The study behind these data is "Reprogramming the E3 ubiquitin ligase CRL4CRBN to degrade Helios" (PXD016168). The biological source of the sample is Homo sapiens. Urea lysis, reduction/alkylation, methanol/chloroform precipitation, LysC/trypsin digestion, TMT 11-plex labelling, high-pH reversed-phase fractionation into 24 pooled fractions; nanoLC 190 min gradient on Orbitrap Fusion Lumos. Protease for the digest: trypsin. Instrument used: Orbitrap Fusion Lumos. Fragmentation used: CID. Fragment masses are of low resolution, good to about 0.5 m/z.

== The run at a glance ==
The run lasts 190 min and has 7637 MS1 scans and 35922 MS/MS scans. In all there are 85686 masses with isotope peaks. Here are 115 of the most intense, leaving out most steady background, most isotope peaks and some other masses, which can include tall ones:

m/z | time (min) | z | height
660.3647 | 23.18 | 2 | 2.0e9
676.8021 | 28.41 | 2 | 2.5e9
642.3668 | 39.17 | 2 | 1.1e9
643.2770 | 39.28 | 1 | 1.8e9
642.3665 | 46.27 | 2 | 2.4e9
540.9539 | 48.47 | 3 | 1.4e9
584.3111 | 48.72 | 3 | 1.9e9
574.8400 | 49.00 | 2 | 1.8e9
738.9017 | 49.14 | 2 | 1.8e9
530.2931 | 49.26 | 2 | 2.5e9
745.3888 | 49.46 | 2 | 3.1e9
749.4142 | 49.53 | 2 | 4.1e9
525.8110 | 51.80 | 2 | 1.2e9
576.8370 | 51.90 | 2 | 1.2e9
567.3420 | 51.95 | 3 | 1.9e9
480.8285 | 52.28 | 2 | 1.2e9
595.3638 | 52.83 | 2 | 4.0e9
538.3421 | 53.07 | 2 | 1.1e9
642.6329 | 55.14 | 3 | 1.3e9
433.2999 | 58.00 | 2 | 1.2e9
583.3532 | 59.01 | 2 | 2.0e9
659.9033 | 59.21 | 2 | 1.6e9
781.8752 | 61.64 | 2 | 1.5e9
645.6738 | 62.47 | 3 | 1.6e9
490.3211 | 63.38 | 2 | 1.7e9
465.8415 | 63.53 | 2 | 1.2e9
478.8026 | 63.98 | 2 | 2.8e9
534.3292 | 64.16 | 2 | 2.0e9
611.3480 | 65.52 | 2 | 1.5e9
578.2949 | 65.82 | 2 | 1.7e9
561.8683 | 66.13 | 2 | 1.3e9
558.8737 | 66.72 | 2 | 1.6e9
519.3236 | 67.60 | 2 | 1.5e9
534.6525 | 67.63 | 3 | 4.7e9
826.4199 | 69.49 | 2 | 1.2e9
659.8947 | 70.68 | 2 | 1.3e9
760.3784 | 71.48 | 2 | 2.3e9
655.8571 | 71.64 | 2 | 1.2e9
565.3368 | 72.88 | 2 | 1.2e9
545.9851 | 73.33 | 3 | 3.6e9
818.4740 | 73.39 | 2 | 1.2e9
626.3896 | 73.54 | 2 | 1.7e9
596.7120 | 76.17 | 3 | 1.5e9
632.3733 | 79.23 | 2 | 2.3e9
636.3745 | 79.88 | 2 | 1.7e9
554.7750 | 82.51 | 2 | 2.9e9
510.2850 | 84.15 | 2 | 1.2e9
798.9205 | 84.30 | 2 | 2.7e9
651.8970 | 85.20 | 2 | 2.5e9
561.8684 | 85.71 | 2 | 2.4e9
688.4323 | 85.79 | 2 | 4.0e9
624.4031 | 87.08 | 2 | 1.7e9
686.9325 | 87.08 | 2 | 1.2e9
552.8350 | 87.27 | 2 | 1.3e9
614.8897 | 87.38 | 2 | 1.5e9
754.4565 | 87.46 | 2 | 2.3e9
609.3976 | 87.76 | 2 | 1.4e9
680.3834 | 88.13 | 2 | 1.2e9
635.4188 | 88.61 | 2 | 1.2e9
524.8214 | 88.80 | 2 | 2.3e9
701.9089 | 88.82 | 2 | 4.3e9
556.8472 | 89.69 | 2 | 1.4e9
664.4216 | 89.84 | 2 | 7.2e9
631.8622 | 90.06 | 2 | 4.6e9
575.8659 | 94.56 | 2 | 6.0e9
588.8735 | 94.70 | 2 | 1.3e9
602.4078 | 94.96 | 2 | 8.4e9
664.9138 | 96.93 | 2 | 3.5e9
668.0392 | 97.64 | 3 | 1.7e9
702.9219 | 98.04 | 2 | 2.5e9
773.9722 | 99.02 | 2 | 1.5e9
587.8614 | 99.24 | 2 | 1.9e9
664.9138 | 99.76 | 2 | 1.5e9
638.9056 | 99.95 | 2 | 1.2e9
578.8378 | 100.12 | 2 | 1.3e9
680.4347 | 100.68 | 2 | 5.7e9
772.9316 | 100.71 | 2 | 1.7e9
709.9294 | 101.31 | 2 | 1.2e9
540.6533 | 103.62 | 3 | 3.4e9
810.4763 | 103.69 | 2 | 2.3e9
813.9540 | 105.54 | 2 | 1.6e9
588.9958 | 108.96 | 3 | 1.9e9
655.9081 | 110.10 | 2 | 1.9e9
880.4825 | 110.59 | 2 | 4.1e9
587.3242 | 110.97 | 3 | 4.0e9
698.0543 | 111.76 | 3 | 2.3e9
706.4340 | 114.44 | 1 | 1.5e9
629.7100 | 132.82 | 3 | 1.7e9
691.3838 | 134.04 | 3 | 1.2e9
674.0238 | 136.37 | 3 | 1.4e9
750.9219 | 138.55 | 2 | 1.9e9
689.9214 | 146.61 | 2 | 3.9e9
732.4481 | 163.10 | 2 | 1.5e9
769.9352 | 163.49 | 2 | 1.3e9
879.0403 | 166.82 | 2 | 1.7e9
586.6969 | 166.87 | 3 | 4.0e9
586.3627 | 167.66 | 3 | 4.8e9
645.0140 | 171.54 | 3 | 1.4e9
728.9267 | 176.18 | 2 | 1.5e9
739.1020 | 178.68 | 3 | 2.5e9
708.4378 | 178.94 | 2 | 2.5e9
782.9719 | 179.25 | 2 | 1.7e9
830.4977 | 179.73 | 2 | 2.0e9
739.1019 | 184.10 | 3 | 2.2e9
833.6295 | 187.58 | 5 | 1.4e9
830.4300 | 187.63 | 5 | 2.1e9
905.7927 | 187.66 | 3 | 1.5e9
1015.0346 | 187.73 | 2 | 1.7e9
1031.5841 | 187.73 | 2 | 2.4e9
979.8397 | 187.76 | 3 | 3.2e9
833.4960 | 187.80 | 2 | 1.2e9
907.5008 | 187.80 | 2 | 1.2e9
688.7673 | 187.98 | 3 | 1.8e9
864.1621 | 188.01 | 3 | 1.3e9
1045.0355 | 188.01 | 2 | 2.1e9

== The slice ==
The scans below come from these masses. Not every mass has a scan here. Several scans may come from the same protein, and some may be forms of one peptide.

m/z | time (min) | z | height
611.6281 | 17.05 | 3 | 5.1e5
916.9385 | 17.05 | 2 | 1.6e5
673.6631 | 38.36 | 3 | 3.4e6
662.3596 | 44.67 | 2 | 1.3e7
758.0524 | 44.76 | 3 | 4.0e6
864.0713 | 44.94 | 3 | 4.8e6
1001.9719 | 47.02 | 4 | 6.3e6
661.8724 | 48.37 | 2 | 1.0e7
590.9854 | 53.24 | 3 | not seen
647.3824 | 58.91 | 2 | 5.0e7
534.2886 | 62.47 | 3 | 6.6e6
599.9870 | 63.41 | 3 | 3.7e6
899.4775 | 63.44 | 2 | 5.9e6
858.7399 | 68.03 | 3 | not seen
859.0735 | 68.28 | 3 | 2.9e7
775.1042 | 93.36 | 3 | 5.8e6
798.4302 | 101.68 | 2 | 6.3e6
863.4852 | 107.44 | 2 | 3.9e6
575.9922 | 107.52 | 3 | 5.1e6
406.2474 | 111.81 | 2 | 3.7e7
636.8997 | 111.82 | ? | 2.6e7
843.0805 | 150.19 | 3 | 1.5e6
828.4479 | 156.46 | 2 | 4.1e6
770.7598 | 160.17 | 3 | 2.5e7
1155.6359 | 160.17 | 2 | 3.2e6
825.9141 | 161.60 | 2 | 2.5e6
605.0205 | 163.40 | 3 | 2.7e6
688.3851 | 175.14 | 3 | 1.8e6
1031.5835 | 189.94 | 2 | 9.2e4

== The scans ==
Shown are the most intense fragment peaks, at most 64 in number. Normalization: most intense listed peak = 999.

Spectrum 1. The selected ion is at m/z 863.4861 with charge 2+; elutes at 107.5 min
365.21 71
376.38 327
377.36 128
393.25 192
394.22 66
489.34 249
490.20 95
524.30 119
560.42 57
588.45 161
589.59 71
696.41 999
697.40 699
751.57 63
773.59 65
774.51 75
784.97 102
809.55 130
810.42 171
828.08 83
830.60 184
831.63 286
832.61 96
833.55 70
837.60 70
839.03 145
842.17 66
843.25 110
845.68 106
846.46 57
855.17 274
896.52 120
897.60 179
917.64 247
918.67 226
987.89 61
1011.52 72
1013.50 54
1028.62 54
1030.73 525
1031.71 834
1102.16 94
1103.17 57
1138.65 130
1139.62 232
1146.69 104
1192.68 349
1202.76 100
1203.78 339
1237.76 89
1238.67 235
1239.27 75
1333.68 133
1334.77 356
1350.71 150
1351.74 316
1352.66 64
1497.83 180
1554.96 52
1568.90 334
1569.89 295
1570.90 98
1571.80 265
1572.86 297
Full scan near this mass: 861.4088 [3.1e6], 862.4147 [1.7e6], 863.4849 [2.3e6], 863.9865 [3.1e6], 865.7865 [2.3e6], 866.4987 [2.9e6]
Best candidate: (+229.16)-YMGDLSGGQVLK(+229.16)
ID confidence: 99%
Also possible: n/a
Annotation: a1 (365.21); y1 (376.38); b1 (393.25); b1 isotope (394.22); y2 (489.34); y2 isotope (490.20); b2 (524.30); y3 (588.45); y3 isotope (589.59); b4 (696.41); y5 (773.59); b5 (809.55); y6 (830.60); b6 (896.52); y7 (917.64); y8 (1030.73); b9 (1138.65); y10 (1202.76); b10 (1237.76); b11-NH3 or y11 (1333.68); b11 (1350.71)

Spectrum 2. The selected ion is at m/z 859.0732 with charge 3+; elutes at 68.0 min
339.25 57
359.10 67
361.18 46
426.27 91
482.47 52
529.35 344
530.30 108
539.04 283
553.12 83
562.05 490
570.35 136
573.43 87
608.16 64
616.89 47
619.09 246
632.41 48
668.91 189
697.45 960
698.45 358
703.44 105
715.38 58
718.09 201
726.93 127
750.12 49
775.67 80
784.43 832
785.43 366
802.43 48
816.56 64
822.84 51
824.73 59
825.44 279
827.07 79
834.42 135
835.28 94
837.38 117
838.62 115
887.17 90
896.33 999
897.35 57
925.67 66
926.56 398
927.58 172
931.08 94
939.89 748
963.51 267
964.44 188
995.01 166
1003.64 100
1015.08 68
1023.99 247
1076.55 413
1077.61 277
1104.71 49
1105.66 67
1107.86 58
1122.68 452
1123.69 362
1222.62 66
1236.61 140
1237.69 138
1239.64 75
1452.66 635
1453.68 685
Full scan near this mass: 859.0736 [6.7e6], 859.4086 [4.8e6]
Best candidate: (+229.16)-SEGEAMEIC(+57.02)SEPVAASPAPAGER isolated at M+1
ID confidence: 99%
Also possible: n/a
Annotation: y3 (361.18); y5 (529.35); y5 isotope (530.30); b8++ (539.04); y12++ (562.05); b9++ (619.09); b4 (632.41); y7 (697.45); y7 isotope (698.45); b5 (703.44); b11-H2O++ (718.09); b11++ (726.93); y15++ (750.12); b12++ (775.67); y8 (784.43); y8 isotope (785.43); b6 (834.42); b15-H2O++ (887.17); b15++ (896.33); y10 (926.56); y10 isotope (927.58); b16++ (939.89); b7 (963.51); b7 isotope (964.44); b8 (1076.55); b8 isotope (1077.61); y12-H2O (1104.71); y12-NH3 (1105.66); b20++ (1107.86); y12 (1122.68); y12 isotope (1123.69); b9 (1236.61); b11 (1452.66); b11 isotope (1453.68)

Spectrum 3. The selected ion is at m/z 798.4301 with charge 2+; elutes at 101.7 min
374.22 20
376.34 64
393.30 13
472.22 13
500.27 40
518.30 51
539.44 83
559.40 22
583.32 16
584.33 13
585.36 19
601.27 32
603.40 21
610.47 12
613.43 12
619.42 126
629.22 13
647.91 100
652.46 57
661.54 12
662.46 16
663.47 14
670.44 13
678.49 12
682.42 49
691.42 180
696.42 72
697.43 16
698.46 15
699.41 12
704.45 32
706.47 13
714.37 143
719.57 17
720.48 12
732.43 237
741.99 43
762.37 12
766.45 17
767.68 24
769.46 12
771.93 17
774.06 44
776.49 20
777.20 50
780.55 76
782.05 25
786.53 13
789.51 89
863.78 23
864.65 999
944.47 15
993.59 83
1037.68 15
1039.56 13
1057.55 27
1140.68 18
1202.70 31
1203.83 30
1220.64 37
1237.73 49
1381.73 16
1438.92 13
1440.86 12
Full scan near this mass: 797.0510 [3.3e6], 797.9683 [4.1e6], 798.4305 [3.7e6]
Best candidate: ITSGPFEPDLYK(+229.16)
ID confidence: 99%
Also possible: n/a
Annotation: y1 (376.34); y2 (539.44); b6 (603.40); y8++ (619.42); y9++ (647.91); y3 (652.46); y10-H2O++ (682.42); y10++ (691.42); a7 (704.45); b7-H2O (714.37); b7 (732.43); y11++ (741.99); y4 (767.68); parent-H2O++ (789.51); y5 (864.65); y6 (993.59); b10 (1057.55); b11-H2O (1202.70); b11 (1220.64); y8 (1237.73)

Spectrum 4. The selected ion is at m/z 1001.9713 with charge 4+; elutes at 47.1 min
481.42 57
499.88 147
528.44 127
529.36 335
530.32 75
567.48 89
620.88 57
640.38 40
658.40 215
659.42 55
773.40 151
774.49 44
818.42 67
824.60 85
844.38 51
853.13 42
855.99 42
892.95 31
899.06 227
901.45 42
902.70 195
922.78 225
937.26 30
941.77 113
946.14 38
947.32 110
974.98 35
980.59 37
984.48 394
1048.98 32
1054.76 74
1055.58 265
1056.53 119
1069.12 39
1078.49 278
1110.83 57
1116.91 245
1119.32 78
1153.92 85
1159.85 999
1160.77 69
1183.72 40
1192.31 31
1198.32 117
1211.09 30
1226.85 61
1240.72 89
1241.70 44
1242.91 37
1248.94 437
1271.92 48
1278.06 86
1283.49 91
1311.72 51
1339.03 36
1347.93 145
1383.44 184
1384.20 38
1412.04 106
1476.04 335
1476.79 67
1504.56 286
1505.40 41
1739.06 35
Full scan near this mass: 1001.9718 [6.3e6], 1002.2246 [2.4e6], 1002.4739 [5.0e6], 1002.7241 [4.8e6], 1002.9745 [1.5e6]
Best candidate: (+229.16)-RPHPEDGDGQSLEGVSSSGDSAGLEAGQGPGADEPGLSR
ID confidence: 99%
Also possible: n/a
Annotation: b6++ (481.42); y10++ (499.88); y11++ (528.44); y5 (529.36); y5 isotope (530.32); b8++ (567.48); y13++ (620.88); y6-H2O (640.38); y6 (658.40); y6 isotope (659.42); y7 (773.40); y7 isotope (774.49); b13++ (824.60); y8 (844.38); b14++ (853.13); b25+++ (899.06); y9 (901.45); b15++ (902.70); b26+++ (922.78); b27+++ (941.77); b16++ (946.14); b28+++ (984.48); y11 (1055.58); y11 isotope (1056.53); b32+++ (1078.49); b33+++ (1116.91); b20++ (1119.32); b34+++ (1159.85); y12 (1183.72); b22++ (1198.32); b23++ (1226.85); y13 (1240.72); y13 isotope (1241.70); b37+++ (1248.94); b24++ (1283.49); y14 (1311.72); b25++ (1347.93); b26++ (1383.44); b27++ (1412.04); b28++ (1476.04); b29++ (1504.56); b34++ (1739.06)

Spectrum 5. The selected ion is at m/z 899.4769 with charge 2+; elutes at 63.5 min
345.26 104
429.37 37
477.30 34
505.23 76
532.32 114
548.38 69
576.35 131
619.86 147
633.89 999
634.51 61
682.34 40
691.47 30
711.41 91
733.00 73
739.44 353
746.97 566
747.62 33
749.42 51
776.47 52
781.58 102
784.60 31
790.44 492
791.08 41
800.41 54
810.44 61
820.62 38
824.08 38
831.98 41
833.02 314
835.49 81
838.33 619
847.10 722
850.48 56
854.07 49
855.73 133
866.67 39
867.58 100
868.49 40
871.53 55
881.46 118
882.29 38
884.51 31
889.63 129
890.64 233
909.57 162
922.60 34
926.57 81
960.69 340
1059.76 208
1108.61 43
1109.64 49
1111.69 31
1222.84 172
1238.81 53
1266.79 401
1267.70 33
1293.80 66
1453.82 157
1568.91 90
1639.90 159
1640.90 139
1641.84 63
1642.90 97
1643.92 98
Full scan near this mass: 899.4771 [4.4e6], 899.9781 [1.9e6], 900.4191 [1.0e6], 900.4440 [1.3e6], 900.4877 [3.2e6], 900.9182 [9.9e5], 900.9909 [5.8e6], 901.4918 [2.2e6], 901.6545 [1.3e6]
Best candidate: (+229.16)-DC(+57.02)AYVAK(+229.16)PESLS
ID confidence: 99%
Also possible: n/a
Annotation: b1 (345.26); a2 (477.30); b2 (505.23); y5 (532.32); a3 (548.38); b3 (576.35); b7++ (633.89); a4 (711.41); b4 (739.44); b9++ (746.97); b10++ (790.44); a5 (810.44); b5-H2O (820.62); b5 or b11-H2O++ (838.33); b11++ (847.10); y6-H2O (871.53); a6 (881.46); y6 (889.63); parent-H2O++ (890.64); b6 (909.57); y7 (960.69); y8 (1059.76); y9 (1222.84); a7 (1238.81); b7 (1266.79); b7 isotope (1267.70); y10 (1293.80); y11 (1453.82)

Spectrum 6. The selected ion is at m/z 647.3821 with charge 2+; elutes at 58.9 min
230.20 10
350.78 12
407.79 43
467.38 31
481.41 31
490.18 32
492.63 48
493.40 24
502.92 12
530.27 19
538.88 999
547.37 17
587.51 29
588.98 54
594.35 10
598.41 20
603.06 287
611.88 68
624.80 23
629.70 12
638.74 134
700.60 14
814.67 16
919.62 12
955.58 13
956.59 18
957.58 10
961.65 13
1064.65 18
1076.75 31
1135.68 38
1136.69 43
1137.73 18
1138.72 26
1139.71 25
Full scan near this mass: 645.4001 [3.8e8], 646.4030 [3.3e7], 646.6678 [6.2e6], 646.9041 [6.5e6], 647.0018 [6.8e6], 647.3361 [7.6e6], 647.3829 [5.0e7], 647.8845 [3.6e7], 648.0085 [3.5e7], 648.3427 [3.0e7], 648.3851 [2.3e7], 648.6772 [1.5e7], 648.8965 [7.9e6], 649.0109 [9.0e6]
Best candidate: (+229.16)-K(+229.16)LNFDQA
ID confidence: 99%
Also possible: n/a
Annotation: b4++ (481.41); b5++ (538.88); b1 (587.51); b6++ (603.06); parent-H2O++ (638.74); b4 (961.65); b5 (1076.75)

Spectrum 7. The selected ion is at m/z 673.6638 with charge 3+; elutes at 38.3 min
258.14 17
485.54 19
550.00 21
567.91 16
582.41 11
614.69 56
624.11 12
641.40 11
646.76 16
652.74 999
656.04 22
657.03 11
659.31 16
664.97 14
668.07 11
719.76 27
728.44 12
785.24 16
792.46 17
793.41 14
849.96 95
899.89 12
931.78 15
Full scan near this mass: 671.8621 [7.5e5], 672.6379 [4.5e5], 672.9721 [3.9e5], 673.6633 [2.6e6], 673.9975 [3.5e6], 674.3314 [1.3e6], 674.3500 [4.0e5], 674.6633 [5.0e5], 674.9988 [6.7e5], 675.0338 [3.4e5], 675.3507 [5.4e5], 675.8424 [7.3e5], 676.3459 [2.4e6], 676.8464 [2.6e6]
Best candidate: (+229.16)-VRPEEEEEPLMEM(+15.99)R
ID confidence: 55%
Also possible: (+229.16)-VRPEEEEEPLM(+15.99)EMR (confidence 35%)
Annotation (first sequence): b7++ (550.00); b8++ (614.69)

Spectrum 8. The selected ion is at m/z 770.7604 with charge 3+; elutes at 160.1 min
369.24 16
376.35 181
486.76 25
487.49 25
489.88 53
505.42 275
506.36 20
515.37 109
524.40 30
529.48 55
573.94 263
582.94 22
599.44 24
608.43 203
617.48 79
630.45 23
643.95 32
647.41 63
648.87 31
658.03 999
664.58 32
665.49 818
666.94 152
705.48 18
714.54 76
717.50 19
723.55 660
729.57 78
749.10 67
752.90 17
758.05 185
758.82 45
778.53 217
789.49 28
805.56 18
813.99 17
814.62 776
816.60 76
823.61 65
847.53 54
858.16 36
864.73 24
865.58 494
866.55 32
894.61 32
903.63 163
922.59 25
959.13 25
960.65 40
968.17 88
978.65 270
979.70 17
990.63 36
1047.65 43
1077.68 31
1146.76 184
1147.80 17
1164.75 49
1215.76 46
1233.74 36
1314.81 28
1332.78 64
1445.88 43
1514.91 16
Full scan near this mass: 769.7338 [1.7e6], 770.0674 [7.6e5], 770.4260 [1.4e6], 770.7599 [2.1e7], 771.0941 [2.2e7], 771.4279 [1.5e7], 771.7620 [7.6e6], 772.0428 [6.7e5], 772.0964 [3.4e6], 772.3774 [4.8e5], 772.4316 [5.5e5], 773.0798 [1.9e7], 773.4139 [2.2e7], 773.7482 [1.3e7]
Best candidate: (+229.16)-SLVEASSSGVSVLSLC(+57.02)EK(+229.16)
ID confidence: 99%
Also possible: n/a
Annotation: y1 (376.35); y2-H2O (487.49); y6++ (489.88); y2 (505.42); y2 isotope (506.36); b9-H2O++ (515.37); b9++ (524.40); b3 (529.48); b10++ (573.94); y8++ (582.94); b11-H2O++ (608.43); b11++ (617.48); y3-H2O (647.41); b12-H2O++ (658.03); y3 (665.49); b12++ (666.94); b13-H2O++ (714.54); b13++ (723.55); b5 (729.57); b14-H2O++ (758.05); y4 (778.53); b15-H2O++ (814.62); b6 (816.60); b15++ (823.61); y5-H2O (847.53); y5 (865.58); y5 isotope (866.55); b16-H2O++ (894.61); b7 (903.63); b17-H2O++ (959.13); y6-H2O (960.65); b17++ (968.17); y6 (978.65); y6 isotope (979.70); b8 (990.63); b9 (1047.65); y7 (1077.68); b10 (1146.76); b10 isotope (1147.80); y8 (1164.75); b11-H2O (1215.76); b11 (1233.74); b12-H2O (1314.81); b12 (1332.78); b13 (1445.88)

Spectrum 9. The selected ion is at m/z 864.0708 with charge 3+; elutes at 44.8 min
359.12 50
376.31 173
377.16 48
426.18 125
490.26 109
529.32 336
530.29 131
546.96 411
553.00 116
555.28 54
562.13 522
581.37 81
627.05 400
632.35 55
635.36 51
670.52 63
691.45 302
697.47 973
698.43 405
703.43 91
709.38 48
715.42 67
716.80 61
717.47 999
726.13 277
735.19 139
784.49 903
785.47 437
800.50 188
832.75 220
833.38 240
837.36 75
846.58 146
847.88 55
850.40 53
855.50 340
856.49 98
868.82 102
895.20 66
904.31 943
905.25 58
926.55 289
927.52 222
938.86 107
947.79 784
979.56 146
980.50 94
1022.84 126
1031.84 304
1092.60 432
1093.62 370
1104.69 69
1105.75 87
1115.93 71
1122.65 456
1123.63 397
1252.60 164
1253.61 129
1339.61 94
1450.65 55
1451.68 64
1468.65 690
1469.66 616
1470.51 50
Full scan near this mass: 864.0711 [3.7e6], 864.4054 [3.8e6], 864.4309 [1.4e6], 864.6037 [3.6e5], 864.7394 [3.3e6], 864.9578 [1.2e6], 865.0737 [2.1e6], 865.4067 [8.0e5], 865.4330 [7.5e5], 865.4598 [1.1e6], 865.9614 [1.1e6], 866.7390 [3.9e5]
Best candidate: (+229.16)-SEGEAM(+15.99)EIC(+57.02)SEPVAASPAPAGER
ID confidence: 99%
Also possible: n/a
Annotation: b7++ (490.26); y5 (529.32); y5 isotope (530.29); b8++ (546.96); y12-H2O++ (553.00); y12++ (562.13); b4 (632.35); y7 (697.47); y7 isotope (698.43); b5 (703.43); b11-H2O++ (726.13); b11++ (735.19); y8 (784.49); y8 isotope (785.47); b13++ (832.75); b6 (850.40); y9 (855.50); y9 isotope (856.49); b14++ (868.82); b15-H2O++ (895.20); b15++ (904.31); y10 (926.55); b16++ (947.79); b7 (979.56); b7 isotope (980.50); b18++ (1031.84); b8 (1092.60); b8 isotope (1093.62); y12-H2O (1104.69); y12 (1122.65); y12 isotope (1123.63); b9 (1252.60); b9 isotope (1253.61); b10 (1339.61); b11-H2O (1450.65); b11 (1468.65); b11 isotope (1469.66)

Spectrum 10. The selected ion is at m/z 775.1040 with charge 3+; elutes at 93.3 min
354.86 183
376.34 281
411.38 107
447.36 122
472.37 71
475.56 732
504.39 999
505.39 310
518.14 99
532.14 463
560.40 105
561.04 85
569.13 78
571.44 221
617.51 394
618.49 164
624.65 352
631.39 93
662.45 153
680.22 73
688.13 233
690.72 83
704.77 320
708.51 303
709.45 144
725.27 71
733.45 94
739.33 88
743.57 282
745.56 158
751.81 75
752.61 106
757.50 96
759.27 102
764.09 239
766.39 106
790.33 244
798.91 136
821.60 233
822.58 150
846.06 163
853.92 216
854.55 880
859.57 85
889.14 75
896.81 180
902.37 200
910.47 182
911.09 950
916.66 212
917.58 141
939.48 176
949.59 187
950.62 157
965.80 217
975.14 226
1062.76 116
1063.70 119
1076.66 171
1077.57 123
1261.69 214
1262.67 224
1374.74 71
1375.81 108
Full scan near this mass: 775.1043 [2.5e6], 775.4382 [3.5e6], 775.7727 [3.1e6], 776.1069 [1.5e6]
Best candidate: (+229.16)-EIVHIQIGQC(+57.02)GNQIGAK(+229.16)
ID confidence: 99%
Also possible: n/a
Annotation: b4++ (354.86); y1 (376.34); b5++ (411.38); y2 (447.36); b2 (472.37); b6++ (475.56); y3 (504.39); y3 isotope (505.39); b7++ (532.14); b8++ (560.40); b3 (571.44); y4 (617.51); y4 isotope (618.49); b9++ (624.65); y10++ (631.39); y11++ (688.13); b10++ (704.77); b4 (708.51); b4 isotope (709.45); y5 (745.56); y12++ (751.81); b12++ (790.33); b5 (821.60); b5 isotope (822.58); b13++ (853.92); y6 (859.57); b14++ (910.47); y7 (916.66); y7 isotope (917.58); b6 (949.59); b16-H2O++ (965.80); b7 (1062.76); y8 (1076.66); y8 isotope (1077.57); y10 (1261.69); y11 (1374.74)

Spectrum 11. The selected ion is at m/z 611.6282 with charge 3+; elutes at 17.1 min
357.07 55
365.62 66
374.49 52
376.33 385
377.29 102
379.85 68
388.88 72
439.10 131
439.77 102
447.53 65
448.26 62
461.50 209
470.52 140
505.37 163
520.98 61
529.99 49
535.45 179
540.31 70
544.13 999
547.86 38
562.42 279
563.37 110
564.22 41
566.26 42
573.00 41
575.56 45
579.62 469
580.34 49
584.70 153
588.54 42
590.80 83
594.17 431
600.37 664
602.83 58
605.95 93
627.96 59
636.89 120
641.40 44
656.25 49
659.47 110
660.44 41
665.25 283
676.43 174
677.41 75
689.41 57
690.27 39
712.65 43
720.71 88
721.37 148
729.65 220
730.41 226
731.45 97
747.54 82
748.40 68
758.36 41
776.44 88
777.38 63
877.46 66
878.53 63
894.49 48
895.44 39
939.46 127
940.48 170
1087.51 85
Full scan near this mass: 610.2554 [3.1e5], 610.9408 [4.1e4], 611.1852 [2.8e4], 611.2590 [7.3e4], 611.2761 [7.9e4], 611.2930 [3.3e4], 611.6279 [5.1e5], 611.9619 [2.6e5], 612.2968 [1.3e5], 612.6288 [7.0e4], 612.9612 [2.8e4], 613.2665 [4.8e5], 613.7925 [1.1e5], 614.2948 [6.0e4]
Best candidate: (+229.16)-GC(+57.02)QNSYM(+15.99)ANGEK(+229.16)
ID confidence: 99%
Also possible: n/a
Annotation: y1 (376.33); y1 isotope (377.29); b6++ (470.52); y2 (505.37); b7++ (544.13); y3 (562.42); y3 isotope (563.37); y8++ (573.00); b8++ (579.62); parent-H2O+++ (605.95); y4-NH3 (659.47); y4-NH3 isotope (660.44); b10++ (665.25); y4 (676.43); y4 isotope (677.41); b4 (689.41); b11++ (729.65); y5-NH3 (730.41); y5-NH3 isotope (731.45); y5 (747.54); b5-H2O (758.36); b5 (776.44); y6-NH3 (877.46); y6 (894.49); b6 (939.46)

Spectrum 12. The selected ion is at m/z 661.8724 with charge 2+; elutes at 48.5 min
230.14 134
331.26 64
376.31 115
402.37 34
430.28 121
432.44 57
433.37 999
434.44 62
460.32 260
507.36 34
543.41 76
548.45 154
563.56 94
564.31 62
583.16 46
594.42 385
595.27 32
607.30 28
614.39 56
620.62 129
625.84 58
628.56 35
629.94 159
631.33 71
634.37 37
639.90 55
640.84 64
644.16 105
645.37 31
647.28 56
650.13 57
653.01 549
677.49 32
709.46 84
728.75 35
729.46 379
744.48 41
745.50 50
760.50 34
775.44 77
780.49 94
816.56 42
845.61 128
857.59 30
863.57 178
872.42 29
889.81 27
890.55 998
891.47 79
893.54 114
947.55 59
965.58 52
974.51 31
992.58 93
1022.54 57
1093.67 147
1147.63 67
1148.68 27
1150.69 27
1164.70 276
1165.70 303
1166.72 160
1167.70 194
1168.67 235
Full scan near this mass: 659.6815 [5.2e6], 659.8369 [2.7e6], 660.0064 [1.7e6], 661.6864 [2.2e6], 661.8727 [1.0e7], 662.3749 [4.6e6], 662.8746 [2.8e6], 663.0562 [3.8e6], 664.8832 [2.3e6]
Best candidate: (+229.16)-AELADSMK(+229.16)
ID confidence: 99%
Also possible: n/a
Annotation: y1 (376.31); a2 (402.37); b2 (430.28); y2 (507.36); b3 (543.41); y3 (594.42); y3 isotope (595.27); b4 (614.39); parent-H2O++ (653.01); y4 (709.46); b5 (729.46); y5 (780.49); b6 (816.56); y6 (893.54); b7 (947.55); y7 (1022.54)

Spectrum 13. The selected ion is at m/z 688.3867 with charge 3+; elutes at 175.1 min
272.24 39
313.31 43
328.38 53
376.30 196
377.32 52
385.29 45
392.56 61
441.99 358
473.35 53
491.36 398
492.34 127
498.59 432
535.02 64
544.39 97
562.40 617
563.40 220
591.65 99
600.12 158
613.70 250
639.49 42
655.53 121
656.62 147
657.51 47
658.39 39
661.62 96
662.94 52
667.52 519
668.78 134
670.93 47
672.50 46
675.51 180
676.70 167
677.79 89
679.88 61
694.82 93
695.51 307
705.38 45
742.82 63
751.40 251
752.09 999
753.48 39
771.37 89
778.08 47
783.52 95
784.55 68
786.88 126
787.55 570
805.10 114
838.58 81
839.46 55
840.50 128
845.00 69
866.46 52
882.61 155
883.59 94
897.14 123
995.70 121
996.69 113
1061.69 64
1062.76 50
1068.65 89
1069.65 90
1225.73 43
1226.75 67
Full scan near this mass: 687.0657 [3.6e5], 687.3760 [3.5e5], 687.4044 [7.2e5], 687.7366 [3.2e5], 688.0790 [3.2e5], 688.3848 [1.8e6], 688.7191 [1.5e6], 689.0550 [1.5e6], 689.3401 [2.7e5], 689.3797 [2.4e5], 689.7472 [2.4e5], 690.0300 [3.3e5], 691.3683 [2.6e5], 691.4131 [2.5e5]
Best candidate: (+229.16)-SPAGLQVLN(+0.98)DYLADK(+229.16)
ID confidence: 95%
Also possible: n/a
Annotation: y1 (376.30); y1 isotope (377.32); b7++ (441.99); y2-H2O (473.35); y2 (491.36); y2 isotope (492.34); b8++ (498.59); y7++ (535.02); y3-H2O (544.39); y3 (562.40); y3 isotope (563.40); y8++ (591.65); b10++ (613.70); b5 (655.53); y4 (675.51); b11++ (694.82); b12++ (751.40); b13-H2O++ (778.08); b6 (783.52); b13++ (786.88); y5 (838.58); y5 isotope (839.46); b7 (882.61); b7 isotope (883.59); b8 (995.70); y7 (1068.65); b10 (1225.73)

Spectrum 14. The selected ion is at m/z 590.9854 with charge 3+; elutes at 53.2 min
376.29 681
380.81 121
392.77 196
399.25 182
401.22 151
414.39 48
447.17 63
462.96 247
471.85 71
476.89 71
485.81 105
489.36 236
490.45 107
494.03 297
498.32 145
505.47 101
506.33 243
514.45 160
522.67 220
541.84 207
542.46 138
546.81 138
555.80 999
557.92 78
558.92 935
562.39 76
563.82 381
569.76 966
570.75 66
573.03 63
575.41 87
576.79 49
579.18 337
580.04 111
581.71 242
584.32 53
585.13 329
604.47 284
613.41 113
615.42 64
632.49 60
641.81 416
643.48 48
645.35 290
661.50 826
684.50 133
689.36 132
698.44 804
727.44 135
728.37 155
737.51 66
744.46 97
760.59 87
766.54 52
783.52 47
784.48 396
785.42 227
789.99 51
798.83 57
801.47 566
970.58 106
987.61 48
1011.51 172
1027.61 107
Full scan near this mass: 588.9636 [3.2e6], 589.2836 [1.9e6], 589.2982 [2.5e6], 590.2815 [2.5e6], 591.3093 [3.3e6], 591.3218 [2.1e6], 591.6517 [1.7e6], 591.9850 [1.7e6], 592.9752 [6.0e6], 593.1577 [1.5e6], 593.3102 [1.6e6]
Best candidate: REVDDLGPEVGDIK(+229.16)
ID confidence: 95%
Also possible: n/a
Annotation: y1 (376.29); y5++ (380.81); y2 (489.36); y7++ (494.03); b9++ (506.33); y8++ (522.67); b10-H2O++ (546.81); b10++ (555.80); b11-H2O++ (575.41); y9++ (579.18); b11++ (584.32); parent-H2O+++ (585.13); y3 (604.47); b5 (615.42); b12++ (641.81); y4-H2O (643.48); y4 (661.50); b13-H2O++ (689.36); b13++ (698.44); b6 (728.37); y5 (760.59); b9 (1011.51)

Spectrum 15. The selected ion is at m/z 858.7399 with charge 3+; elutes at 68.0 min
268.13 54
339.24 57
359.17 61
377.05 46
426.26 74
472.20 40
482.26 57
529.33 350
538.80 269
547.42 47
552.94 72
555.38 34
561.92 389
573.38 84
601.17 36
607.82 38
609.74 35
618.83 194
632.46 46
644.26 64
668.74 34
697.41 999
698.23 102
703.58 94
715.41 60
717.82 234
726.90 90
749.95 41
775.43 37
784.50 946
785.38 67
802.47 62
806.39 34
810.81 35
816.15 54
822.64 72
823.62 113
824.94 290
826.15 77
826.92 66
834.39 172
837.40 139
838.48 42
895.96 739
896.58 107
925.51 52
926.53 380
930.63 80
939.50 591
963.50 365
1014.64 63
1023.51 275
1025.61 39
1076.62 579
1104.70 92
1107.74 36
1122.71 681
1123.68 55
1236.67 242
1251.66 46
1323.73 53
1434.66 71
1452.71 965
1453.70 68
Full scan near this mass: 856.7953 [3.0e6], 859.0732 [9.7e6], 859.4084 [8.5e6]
Compared with scan 9, this peptide measures about 15.99 Da lighter. The peaks in common include scan 9's b4, b5, y5, y7, y8, y10, y12 and y12++. Moved by the same mass, divided by the ion's charge: scan 9's b6 to 834.39, b7 to 963.50, b8 to 1076.62, b8++ to 538.80, b9 to 1236.67.
Best candidate: (+229.16)-SEGEAMEIC(+57.02)SEPVAASPAPAGER
ID confidence: 99%
Also possible: n/a
Annotation: y5 (529.33); b8++ (538.80); y12-H2O++ (552.94); y12++ (561.92); b9++ (618.83); b4 (632.46); y7 (697.41); y7 isotope (698.23); b5 (703.58); b11-H2O++ (717.82); b11++ (726.90); y15++ (749.95); b12++ (775.43); y8 (784.50); y8 isotope (785.38); b13-H2O++ (816.15); b13++ (824.94); b6 (834.39); b15++ (895.96); y10 (926.53); b16-H2O++ (930.63); b16++ (939.50); b7 (963.50); b18-H2O++ (1014.64); b18++ (1023.51); y11 (1025.61); b8 (1076.62); y12-H2O (1104.70); b20++ (1107.74); y12 (1122.71); y12 isotope (1123.68); b9 (1236.67); y13 (1251.66); b10 (1323.73); b11-H2O (1434.66); b11 (1452.71); b11 isotope (1453.70)

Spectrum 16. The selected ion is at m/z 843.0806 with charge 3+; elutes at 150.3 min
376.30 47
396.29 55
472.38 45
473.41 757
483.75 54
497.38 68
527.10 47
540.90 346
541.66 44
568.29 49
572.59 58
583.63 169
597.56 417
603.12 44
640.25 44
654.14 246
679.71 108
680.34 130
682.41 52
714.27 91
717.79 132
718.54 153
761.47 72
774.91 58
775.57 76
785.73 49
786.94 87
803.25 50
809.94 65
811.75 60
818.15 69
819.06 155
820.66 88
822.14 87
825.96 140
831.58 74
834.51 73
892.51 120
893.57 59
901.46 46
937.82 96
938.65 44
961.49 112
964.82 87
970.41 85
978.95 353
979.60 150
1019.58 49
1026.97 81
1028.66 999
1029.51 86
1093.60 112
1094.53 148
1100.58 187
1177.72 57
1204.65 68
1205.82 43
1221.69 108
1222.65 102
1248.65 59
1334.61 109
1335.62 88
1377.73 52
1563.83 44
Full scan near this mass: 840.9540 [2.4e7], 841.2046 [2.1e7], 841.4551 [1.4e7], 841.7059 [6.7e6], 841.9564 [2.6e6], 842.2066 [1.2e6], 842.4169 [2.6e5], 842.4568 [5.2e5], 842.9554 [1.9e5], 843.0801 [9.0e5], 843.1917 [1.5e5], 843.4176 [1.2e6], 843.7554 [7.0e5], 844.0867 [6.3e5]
Best candidate: (+229.16)-YC(+57.02)EHFNILQNSSSELFGPR
ID confidence: 99%
Also possible: n/a
Annotation: b5++ (483.75); b6++ (540.90); b7++ (597.56); b8++ (654.14); b3 (682.41); b9++ (717.79); y6 (718.54); b10++ (774.91); y8 (892.51); y8 isotope (893.57); b14++ (970.41); y17-H2O++ (978.95); y9 (979.60); b15++ (1026.97); y10 (1093.60); y11-NH3 (1204.65); y11-NH3 isotope (1205.82); y11 (1221.69); y11 isotope (1222.65); y12 (1334.61); y12 isotope (1335.62)

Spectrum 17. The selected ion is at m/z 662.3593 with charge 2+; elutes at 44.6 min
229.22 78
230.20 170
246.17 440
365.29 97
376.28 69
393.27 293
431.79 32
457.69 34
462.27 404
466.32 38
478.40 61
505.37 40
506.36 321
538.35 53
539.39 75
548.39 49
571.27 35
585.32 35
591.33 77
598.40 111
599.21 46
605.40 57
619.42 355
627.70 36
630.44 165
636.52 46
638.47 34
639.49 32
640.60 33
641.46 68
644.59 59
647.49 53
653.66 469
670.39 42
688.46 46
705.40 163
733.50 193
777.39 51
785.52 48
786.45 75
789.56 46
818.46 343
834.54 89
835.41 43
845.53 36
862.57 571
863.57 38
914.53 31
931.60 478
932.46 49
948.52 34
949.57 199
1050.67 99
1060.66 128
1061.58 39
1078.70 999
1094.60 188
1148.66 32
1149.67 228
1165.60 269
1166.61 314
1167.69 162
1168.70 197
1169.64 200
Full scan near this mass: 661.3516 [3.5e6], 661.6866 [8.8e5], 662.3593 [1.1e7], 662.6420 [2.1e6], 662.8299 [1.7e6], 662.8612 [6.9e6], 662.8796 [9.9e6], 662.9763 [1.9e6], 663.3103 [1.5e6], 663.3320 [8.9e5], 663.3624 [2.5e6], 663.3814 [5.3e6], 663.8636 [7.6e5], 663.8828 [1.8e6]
Best candidate: (+229.16)-YILNESEAR
ID confidence: 99%
Also possible: n/a
Annotation: y2-NH3 (229.22); y2 (246.17); a1 (365.29); b1 (393.27); y4 (462.27); y8++ (466.32); a2 (478.40); b2 (506.36); y5 (591.33); b3 (619.42); parent-H2O++ (653.66); y6 (705.40); b4 (733.50); y7 (818.46); a5 (834.54); b5-NH3 (845.53); b5 (862.57); b5 isotope (863.57); y8-NH3 (914.53); y8 (931.60); b6 (949.57); a7 (1050.67); b7-H2O (1060.66); b7 (1078.70); b8 (1149.67)

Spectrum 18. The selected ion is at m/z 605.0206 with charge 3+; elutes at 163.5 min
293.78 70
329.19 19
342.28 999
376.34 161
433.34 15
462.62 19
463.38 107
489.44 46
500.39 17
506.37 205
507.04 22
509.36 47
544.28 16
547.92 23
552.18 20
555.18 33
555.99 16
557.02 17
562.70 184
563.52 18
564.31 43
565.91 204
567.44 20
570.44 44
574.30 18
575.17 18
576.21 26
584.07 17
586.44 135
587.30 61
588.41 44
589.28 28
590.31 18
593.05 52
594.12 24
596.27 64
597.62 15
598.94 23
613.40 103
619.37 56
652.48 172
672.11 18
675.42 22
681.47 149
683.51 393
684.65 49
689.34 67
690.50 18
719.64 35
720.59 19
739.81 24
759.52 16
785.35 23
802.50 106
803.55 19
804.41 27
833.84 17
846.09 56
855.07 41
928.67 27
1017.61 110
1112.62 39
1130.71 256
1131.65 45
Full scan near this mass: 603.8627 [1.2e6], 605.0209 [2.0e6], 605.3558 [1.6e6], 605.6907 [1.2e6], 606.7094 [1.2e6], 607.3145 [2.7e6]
Best candidate: ASTNAMLISAGLPPLK(+229.16)
ID confidence: 99%
Also possible: n/a
Annotation: y3++ (293.78); y4++ (342.28); y1 (376.34); y2 (489.44); y8++ (506.37); b11++ (509.36); y9++ (562.70); b12++ (565.91); b6 (576.21); y3 (586.44); y3 isotope (587.30); y4 (683.51); y4 isotope (684.65); b7 (689.34); b7 isotope (690.50); b15++ (719.64); b8 (802.50); b8 isotope (803.55); b11 (1017.61); b12-H2O (1112.62); b12 (1130.71); b12 isotope (1131.65)

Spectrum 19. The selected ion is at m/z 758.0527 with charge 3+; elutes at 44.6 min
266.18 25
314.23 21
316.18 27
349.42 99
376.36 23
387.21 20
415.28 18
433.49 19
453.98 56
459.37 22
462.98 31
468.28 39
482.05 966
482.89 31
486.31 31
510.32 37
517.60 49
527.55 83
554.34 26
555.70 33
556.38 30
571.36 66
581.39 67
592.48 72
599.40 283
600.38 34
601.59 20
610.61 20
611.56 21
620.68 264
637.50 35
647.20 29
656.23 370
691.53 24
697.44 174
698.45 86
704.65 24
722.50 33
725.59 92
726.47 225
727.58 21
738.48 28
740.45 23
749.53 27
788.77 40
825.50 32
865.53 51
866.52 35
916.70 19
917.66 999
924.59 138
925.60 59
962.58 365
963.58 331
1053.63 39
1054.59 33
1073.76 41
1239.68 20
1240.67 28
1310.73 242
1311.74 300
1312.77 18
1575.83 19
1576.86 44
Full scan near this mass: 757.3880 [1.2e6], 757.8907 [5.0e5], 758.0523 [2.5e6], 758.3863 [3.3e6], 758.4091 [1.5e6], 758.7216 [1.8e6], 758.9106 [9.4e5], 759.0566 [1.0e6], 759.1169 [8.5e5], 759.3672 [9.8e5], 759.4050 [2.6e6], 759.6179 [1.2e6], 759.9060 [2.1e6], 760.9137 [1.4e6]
Best candidate: (+229.16)-AGGPPESVEGEAPPAPPEAQR
ID confidence: 99%
Also possible: n/a
Annotation: y6++ (349.42); b3 (415.28); y9++ (482.05); y4-NH3 (486.31); y10++ (517.60); b9++ (527.55); a5 (581.39); y12++ (610.61); b11-H2O++ (611.56); b11++ (620.68); b12++ (656.23); y6 (697.44); y6 isotope (698.45); b13++ (704.65); b6 (738.48); b7 (825.50); y8 (865.53); y8 isotope (866.52); b8 (924.59); b8 isotope (925.60); y9 (962.58); b9 (1053.63); b9 isotope (1054.59); b11 (1239.68); b12 (1310.73); b15 (1575.83)

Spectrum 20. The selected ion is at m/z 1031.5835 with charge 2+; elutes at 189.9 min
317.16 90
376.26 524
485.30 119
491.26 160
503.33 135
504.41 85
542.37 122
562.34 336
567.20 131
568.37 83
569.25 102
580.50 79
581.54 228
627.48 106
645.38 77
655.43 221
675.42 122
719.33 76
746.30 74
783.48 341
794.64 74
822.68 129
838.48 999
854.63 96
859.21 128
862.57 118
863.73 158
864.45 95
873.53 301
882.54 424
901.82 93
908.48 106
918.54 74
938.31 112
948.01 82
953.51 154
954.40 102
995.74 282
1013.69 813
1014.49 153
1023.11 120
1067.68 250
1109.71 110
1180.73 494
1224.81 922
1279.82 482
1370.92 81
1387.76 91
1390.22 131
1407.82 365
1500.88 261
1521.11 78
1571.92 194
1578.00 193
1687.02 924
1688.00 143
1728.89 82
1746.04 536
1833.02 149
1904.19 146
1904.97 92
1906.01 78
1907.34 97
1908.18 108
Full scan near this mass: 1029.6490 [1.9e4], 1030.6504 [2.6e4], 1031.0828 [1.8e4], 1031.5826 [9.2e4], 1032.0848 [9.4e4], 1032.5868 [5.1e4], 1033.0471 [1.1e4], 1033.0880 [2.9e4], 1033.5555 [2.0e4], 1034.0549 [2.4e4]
Compared with scan 13, the neutral mass is about 0.99 Da lighter. Shared peaks include that scan's b6, b7, b8, y1, y2, y3, y4 and y5.
Best candidate: (+229.16)-SPAGLQVLNDYLADK(+229.16)
ID confidence: 99%
Also possible: n/a
Annotation: b1 (317.16); y1 (376.26); b3 (485.30); y2 (491.26); b4 (542.37); y3 (562.34); a5 (627.48); b5 (655.43); y4 (675.42); b6 (783.48); y5 (838.48); a7 (854.63); b7-H2O or y14-H2O++ (864.45); y14++ (873.53); b7 (882.54); y6 (953.51); y6 isotope (954.40); b8 (995.74); y7 (1067.68); b9 (1109.71); y8 (1180.73); b10 (1224.81); y9 (1279.82); b11-NH3 (1370.92); b11 (1387.76); y10 (1407.82); b12 (1500.88); y11 (1521.11); b13 (1571.92); y12 (1578.00); b14 (1687.02); b14 isotope (1688.00); y14 (1746.04)

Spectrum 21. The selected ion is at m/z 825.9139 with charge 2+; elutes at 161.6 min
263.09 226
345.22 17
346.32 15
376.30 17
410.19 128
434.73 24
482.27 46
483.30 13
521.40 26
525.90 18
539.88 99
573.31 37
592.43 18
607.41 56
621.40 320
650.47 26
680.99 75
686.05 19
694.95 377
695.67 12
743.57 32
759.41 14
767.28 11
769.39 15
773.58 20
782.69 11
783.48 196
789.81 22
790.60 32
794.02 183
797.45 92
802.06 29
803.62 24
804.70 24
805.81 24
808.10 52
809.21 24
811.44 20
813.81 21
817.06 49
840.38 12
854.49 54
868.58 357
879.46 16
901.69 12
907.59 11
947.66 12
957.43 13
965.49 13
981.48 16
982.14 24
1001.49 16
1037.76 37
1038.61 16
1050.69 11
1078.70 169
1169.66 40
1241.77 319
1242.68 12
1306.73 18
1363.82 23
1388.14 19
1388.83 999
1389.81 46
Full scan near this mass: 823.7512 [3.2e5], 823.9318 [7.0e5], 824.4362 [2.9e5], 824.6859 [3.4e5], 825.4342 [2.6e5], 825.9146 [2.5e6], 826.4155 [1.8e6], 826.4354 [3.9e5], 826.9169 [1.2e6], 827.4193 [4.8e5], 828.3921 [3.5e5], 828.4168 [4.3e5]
Best candidate: (+229.16)-DHPAFAPLYFPM(+15.99)
ID confidence: 99%
Also possible: n/a
Annotation: y2 (263.09); y3 (410.19); b2 (482.27); b2 isotope (483.30); b8++ (539.88); y4 (573.31); b9++ (621.40); b4 (650.47); b10++ (694.95); b11++ (743.57); y6 (783.48); b5 (797.45); parent-H2O++ (817.06); y7 (854.49); b6 (868.58); b8 (1078.70); y10 (1169.66); b9 (1241.77); b9 isotope (1242.68); b10 (1388.83); b10 isotope (1389.81)

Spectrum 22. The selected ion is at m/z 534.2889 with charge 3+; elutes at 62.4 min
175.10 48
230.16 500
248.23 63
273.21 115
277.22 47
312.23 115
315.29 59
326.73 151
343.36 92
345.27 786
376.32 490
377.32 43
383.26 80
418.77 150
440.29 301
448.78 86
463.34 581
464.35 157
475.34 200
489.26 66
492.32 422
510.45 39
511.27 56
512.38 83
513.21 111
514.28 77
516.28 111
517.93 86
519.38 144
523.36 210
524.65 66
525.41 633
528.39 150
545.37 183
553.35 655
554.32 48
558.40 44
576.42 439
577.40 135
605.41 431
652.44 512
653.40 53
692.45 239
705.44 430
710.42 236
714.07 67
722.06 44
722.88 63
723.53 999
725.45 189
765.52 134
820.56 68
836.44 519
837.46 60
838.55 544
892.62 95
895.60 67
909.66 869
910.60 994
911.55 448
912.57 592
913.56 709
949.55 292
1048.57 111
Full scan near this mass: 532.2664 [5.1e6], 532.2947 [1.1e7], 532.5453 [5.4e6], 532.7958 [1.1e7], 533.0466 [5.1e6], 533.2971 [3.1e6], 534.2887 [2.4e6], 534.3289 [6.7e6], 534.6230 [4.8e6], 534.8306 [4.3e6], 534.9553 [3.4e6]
Best candidate: (+229.16)-C(+57.02)VSEMLVIQHR
ID confidence: 99%
Also possible: n/a
Annotation: y1 (175.10); y4++ (277.22); y2 (312.23); y5++ (326.73); y6++ (383.26); b5++ (418.77); y3 (440.29); y7++ (448.78); b6++ (475.34); b2 (489.26); y8++ (513.21); parent-H2O+++ (528.39); y4 (553.35); y4 isotope (554.32); b3-H2O (558.40); b3 (576.42); b3 isotope (577.40); y5 (652.44); y5 isotope (653.40); b4 (705.44); b10++ (714.07); y6 (765.52); b5 (836.44); b5 isotope (837.46); b6 (949.55); b7 (1048.57)

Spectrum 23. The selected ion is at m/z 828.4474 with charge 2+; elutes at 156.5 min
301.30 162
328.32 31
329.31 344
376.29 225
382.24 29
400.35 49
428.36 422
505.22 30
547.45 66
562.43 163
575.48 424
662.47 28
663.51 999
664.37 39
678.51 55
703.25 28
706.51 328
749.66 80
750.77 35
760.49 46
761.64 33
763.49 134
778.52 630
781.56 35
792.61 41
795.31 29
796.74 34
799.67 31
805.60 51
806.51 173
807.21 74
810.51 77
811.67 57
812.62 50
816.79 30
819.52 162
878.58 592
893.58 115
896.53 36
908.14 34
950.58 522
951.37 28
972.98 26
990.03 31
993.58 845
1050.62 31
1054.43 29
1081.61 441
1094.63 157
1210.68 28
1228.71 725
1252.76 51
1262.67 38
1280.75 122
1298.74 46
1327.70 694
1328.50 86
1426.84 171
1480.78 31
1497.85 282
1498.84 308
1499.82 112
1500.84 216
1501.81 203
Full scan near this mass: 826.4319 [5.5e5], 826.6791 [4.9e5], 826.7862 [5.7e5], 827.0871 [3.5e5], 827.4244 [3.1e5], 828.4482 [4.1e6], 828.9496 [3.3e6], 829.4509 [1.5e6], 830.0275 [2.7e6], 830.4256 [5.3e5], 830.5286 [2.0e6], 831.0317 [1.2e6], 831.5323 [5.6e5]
Best candidate: (+229.16)-VVFMGDDTWK(+229.16)
ID confidence: 99%
Also possible: n/a
Annotation: a1 (301.30); b1 (329.31); y1 (376.29); a2 (400.35); b2 (428.36); a3 (547.45); y2 (562.43); b3 (575.48); y3 (663.51); a4 (678.51); b4 (706.51); y4-H2O (760.49); b5 (763.49); y4 (778.52); parent-H2O++ (819.52); b6 (878.58); y5 (893.58); y6 (950.58); b7 (993.58); y7 (1081.61); b8 (1094.63); y8-H2O (1210.68); y8 (1228.71); a9 (1252.76); b9-H2O (1262.67); b9 (1280.75); y9 (1327.70); y9 isotope (1328.50)

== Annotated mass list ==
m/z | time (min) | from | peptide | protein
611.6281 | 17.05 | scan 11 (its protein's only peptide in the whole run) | (+229.16)-GC(+57.02)QNSYM(+15.99)ANGEK(+229.16) | MSL2 (rests on one peptide)
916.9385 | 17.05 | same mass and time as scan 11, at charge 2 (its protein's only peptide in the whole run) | (+229.16)-GC(+57.02)QNSYM(+15.99)ANGEK(+229.16) | MSL2 (rests on one peptide)
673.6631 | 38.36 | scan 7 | (+229.16)-VRPEEEEEPLMEM(+15.99)R (site uncertain) | PIGO
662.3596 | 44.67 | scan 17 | (+229.16)-YILNESEAR | BRF1
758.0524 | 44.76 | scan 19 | (+229.16)-AGGPPESVEGEAPPAPPEAQR | ZSCAN18
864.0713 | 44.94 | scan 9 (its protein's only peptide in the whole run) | (+229.16)-SEGEAM(+15.99)EIC(+57.02)SEPVAASPAPAGER | ZNF511 (rests on one peptide)
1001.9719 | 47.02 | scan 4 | (+229.16)-RPHPEDGDGQSLEGVSSSGDSAGLEAGQGPGADEPGLSR | ZSCAN18
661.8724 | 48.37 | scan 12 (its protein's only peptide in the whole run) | (+229.16)-AELADSMK(+229.16) | MAP4 (rests on one peptide)
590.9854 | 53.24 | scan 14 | REVDDLGPEVGDIK(+229.16) | DHX15
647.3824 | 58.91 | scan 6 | (+229.16)-K(+229.16)LNFDQA | BACC1
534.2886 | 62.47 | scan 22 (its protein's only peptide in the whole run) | (+229.16)-C(+57.02)VSEMLVIQHR | FOXM1 (rests on one peptide)
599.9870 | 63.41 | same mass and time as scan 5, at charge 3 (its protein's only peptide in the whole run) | (+229.16)-DC(+57.02)AYVAK(+229.16)PESLS | CAMK1D (rests on one peptide)
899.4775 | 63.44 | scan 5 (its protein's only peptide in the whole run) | (+229.16)-DC(+57.02)AYVAK(+229.16)PESLS | CAMK1D (rests on one peptide)
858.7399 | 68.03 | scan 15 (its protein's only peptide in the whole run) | (+229.16)-SEGEAMEIC(+57.02)SEPVAASPAPAGER | ZNF511 (rests on one peptide)
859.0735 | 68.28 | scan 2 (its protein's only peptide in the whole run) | (+229.16)-SEGEAMEIC(+57.02)SEPVAASPAPAGER isolated at M+1 | ZNF511 (rests on one peptide)
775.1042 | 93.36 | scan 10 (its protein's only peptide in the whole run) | (+229.16)-EIVHIQIGQC(+57.02)GNQIGAK(+229.16) | TUBB1 (rests on one peptide)
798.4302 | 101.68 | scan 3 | ITSGPFEPDLYK(+229.16) | PA2G4
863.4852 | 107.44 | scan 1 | (+229.16)-YMGDLSGGQVLK(+229.16) | HMOX2
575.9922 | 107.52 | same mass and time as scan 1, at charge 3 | (+229.16)-YMGDLSGGQVLK(+229.16) | HMOX2
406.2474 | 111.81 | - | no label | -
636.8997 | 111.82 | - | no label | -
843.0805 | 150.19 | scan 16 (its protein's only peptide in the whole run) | (+229.16)-YC(+57.02)EHFNILQNSSSELFGPR | CUL7 (rests on one peptide)
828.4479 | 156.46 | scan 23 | (+229.16)-VVFMGDDTWK(+229.16) | PIGO
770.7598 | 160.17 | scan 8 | (+229.16)-SLVEASSSGVSVLSLC(+57.02)EK(+229.16) | PA2G4
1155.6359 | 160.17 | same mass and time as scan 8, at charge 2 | (+229.16)-SLVEASSSGVSVLSLC(+57.02)EK(+229.16) | PA2G4
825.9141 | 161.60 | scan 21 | (+229.16)-DHPAFAPLYFPM(+15.99) | HMOX2
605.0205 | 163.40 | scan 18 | ASTNAMLISAGLPPLK(+229.16) | DHX15
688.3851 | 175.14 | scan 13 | (+229.16)-SPAGLQVLN(+0.98)DYLADK(+229.16) | EEF1B2
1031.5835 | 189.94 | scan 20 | (+229.16)-SPAGLQVLNDYLADK(+229.16) | EEF1B2

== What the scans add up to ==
- Scans 1 and 21: 2 peptides of Heme oxygenase 2 (HMOX2, P30519). These scans cover residues 90-101 and 157-168 of its 316 residues.
- Scans 3 and 8: 2 peptides of Proliferation-associated protein 2G4 (PA2G4, Q9UQ80). These scans cover residues 34-51 and 333-344 of its 394 residues.
- Scans 4 and 19: 2 peptides of Zinc finger and SCAN domain-containing protein 18 (ZSCAN18, Q8TBC5). These scans cover residues 371-409 and 490-510 of its 510 residues.
- Scans 7 and 23: 2 peptides of GPI ethanolamine phosphate transferase 3, catalytic subunit (PIGO, Q8TEQ8). These scans cover residues 174-183 and 984-997 of its 1089 residues.
- Scans 14 and 18: 2 peptides of ATP-dependent RNA helicase DHX15 (DHX15, O43143). These scans cover residues 63-78 and 371-384 of its 795 residues.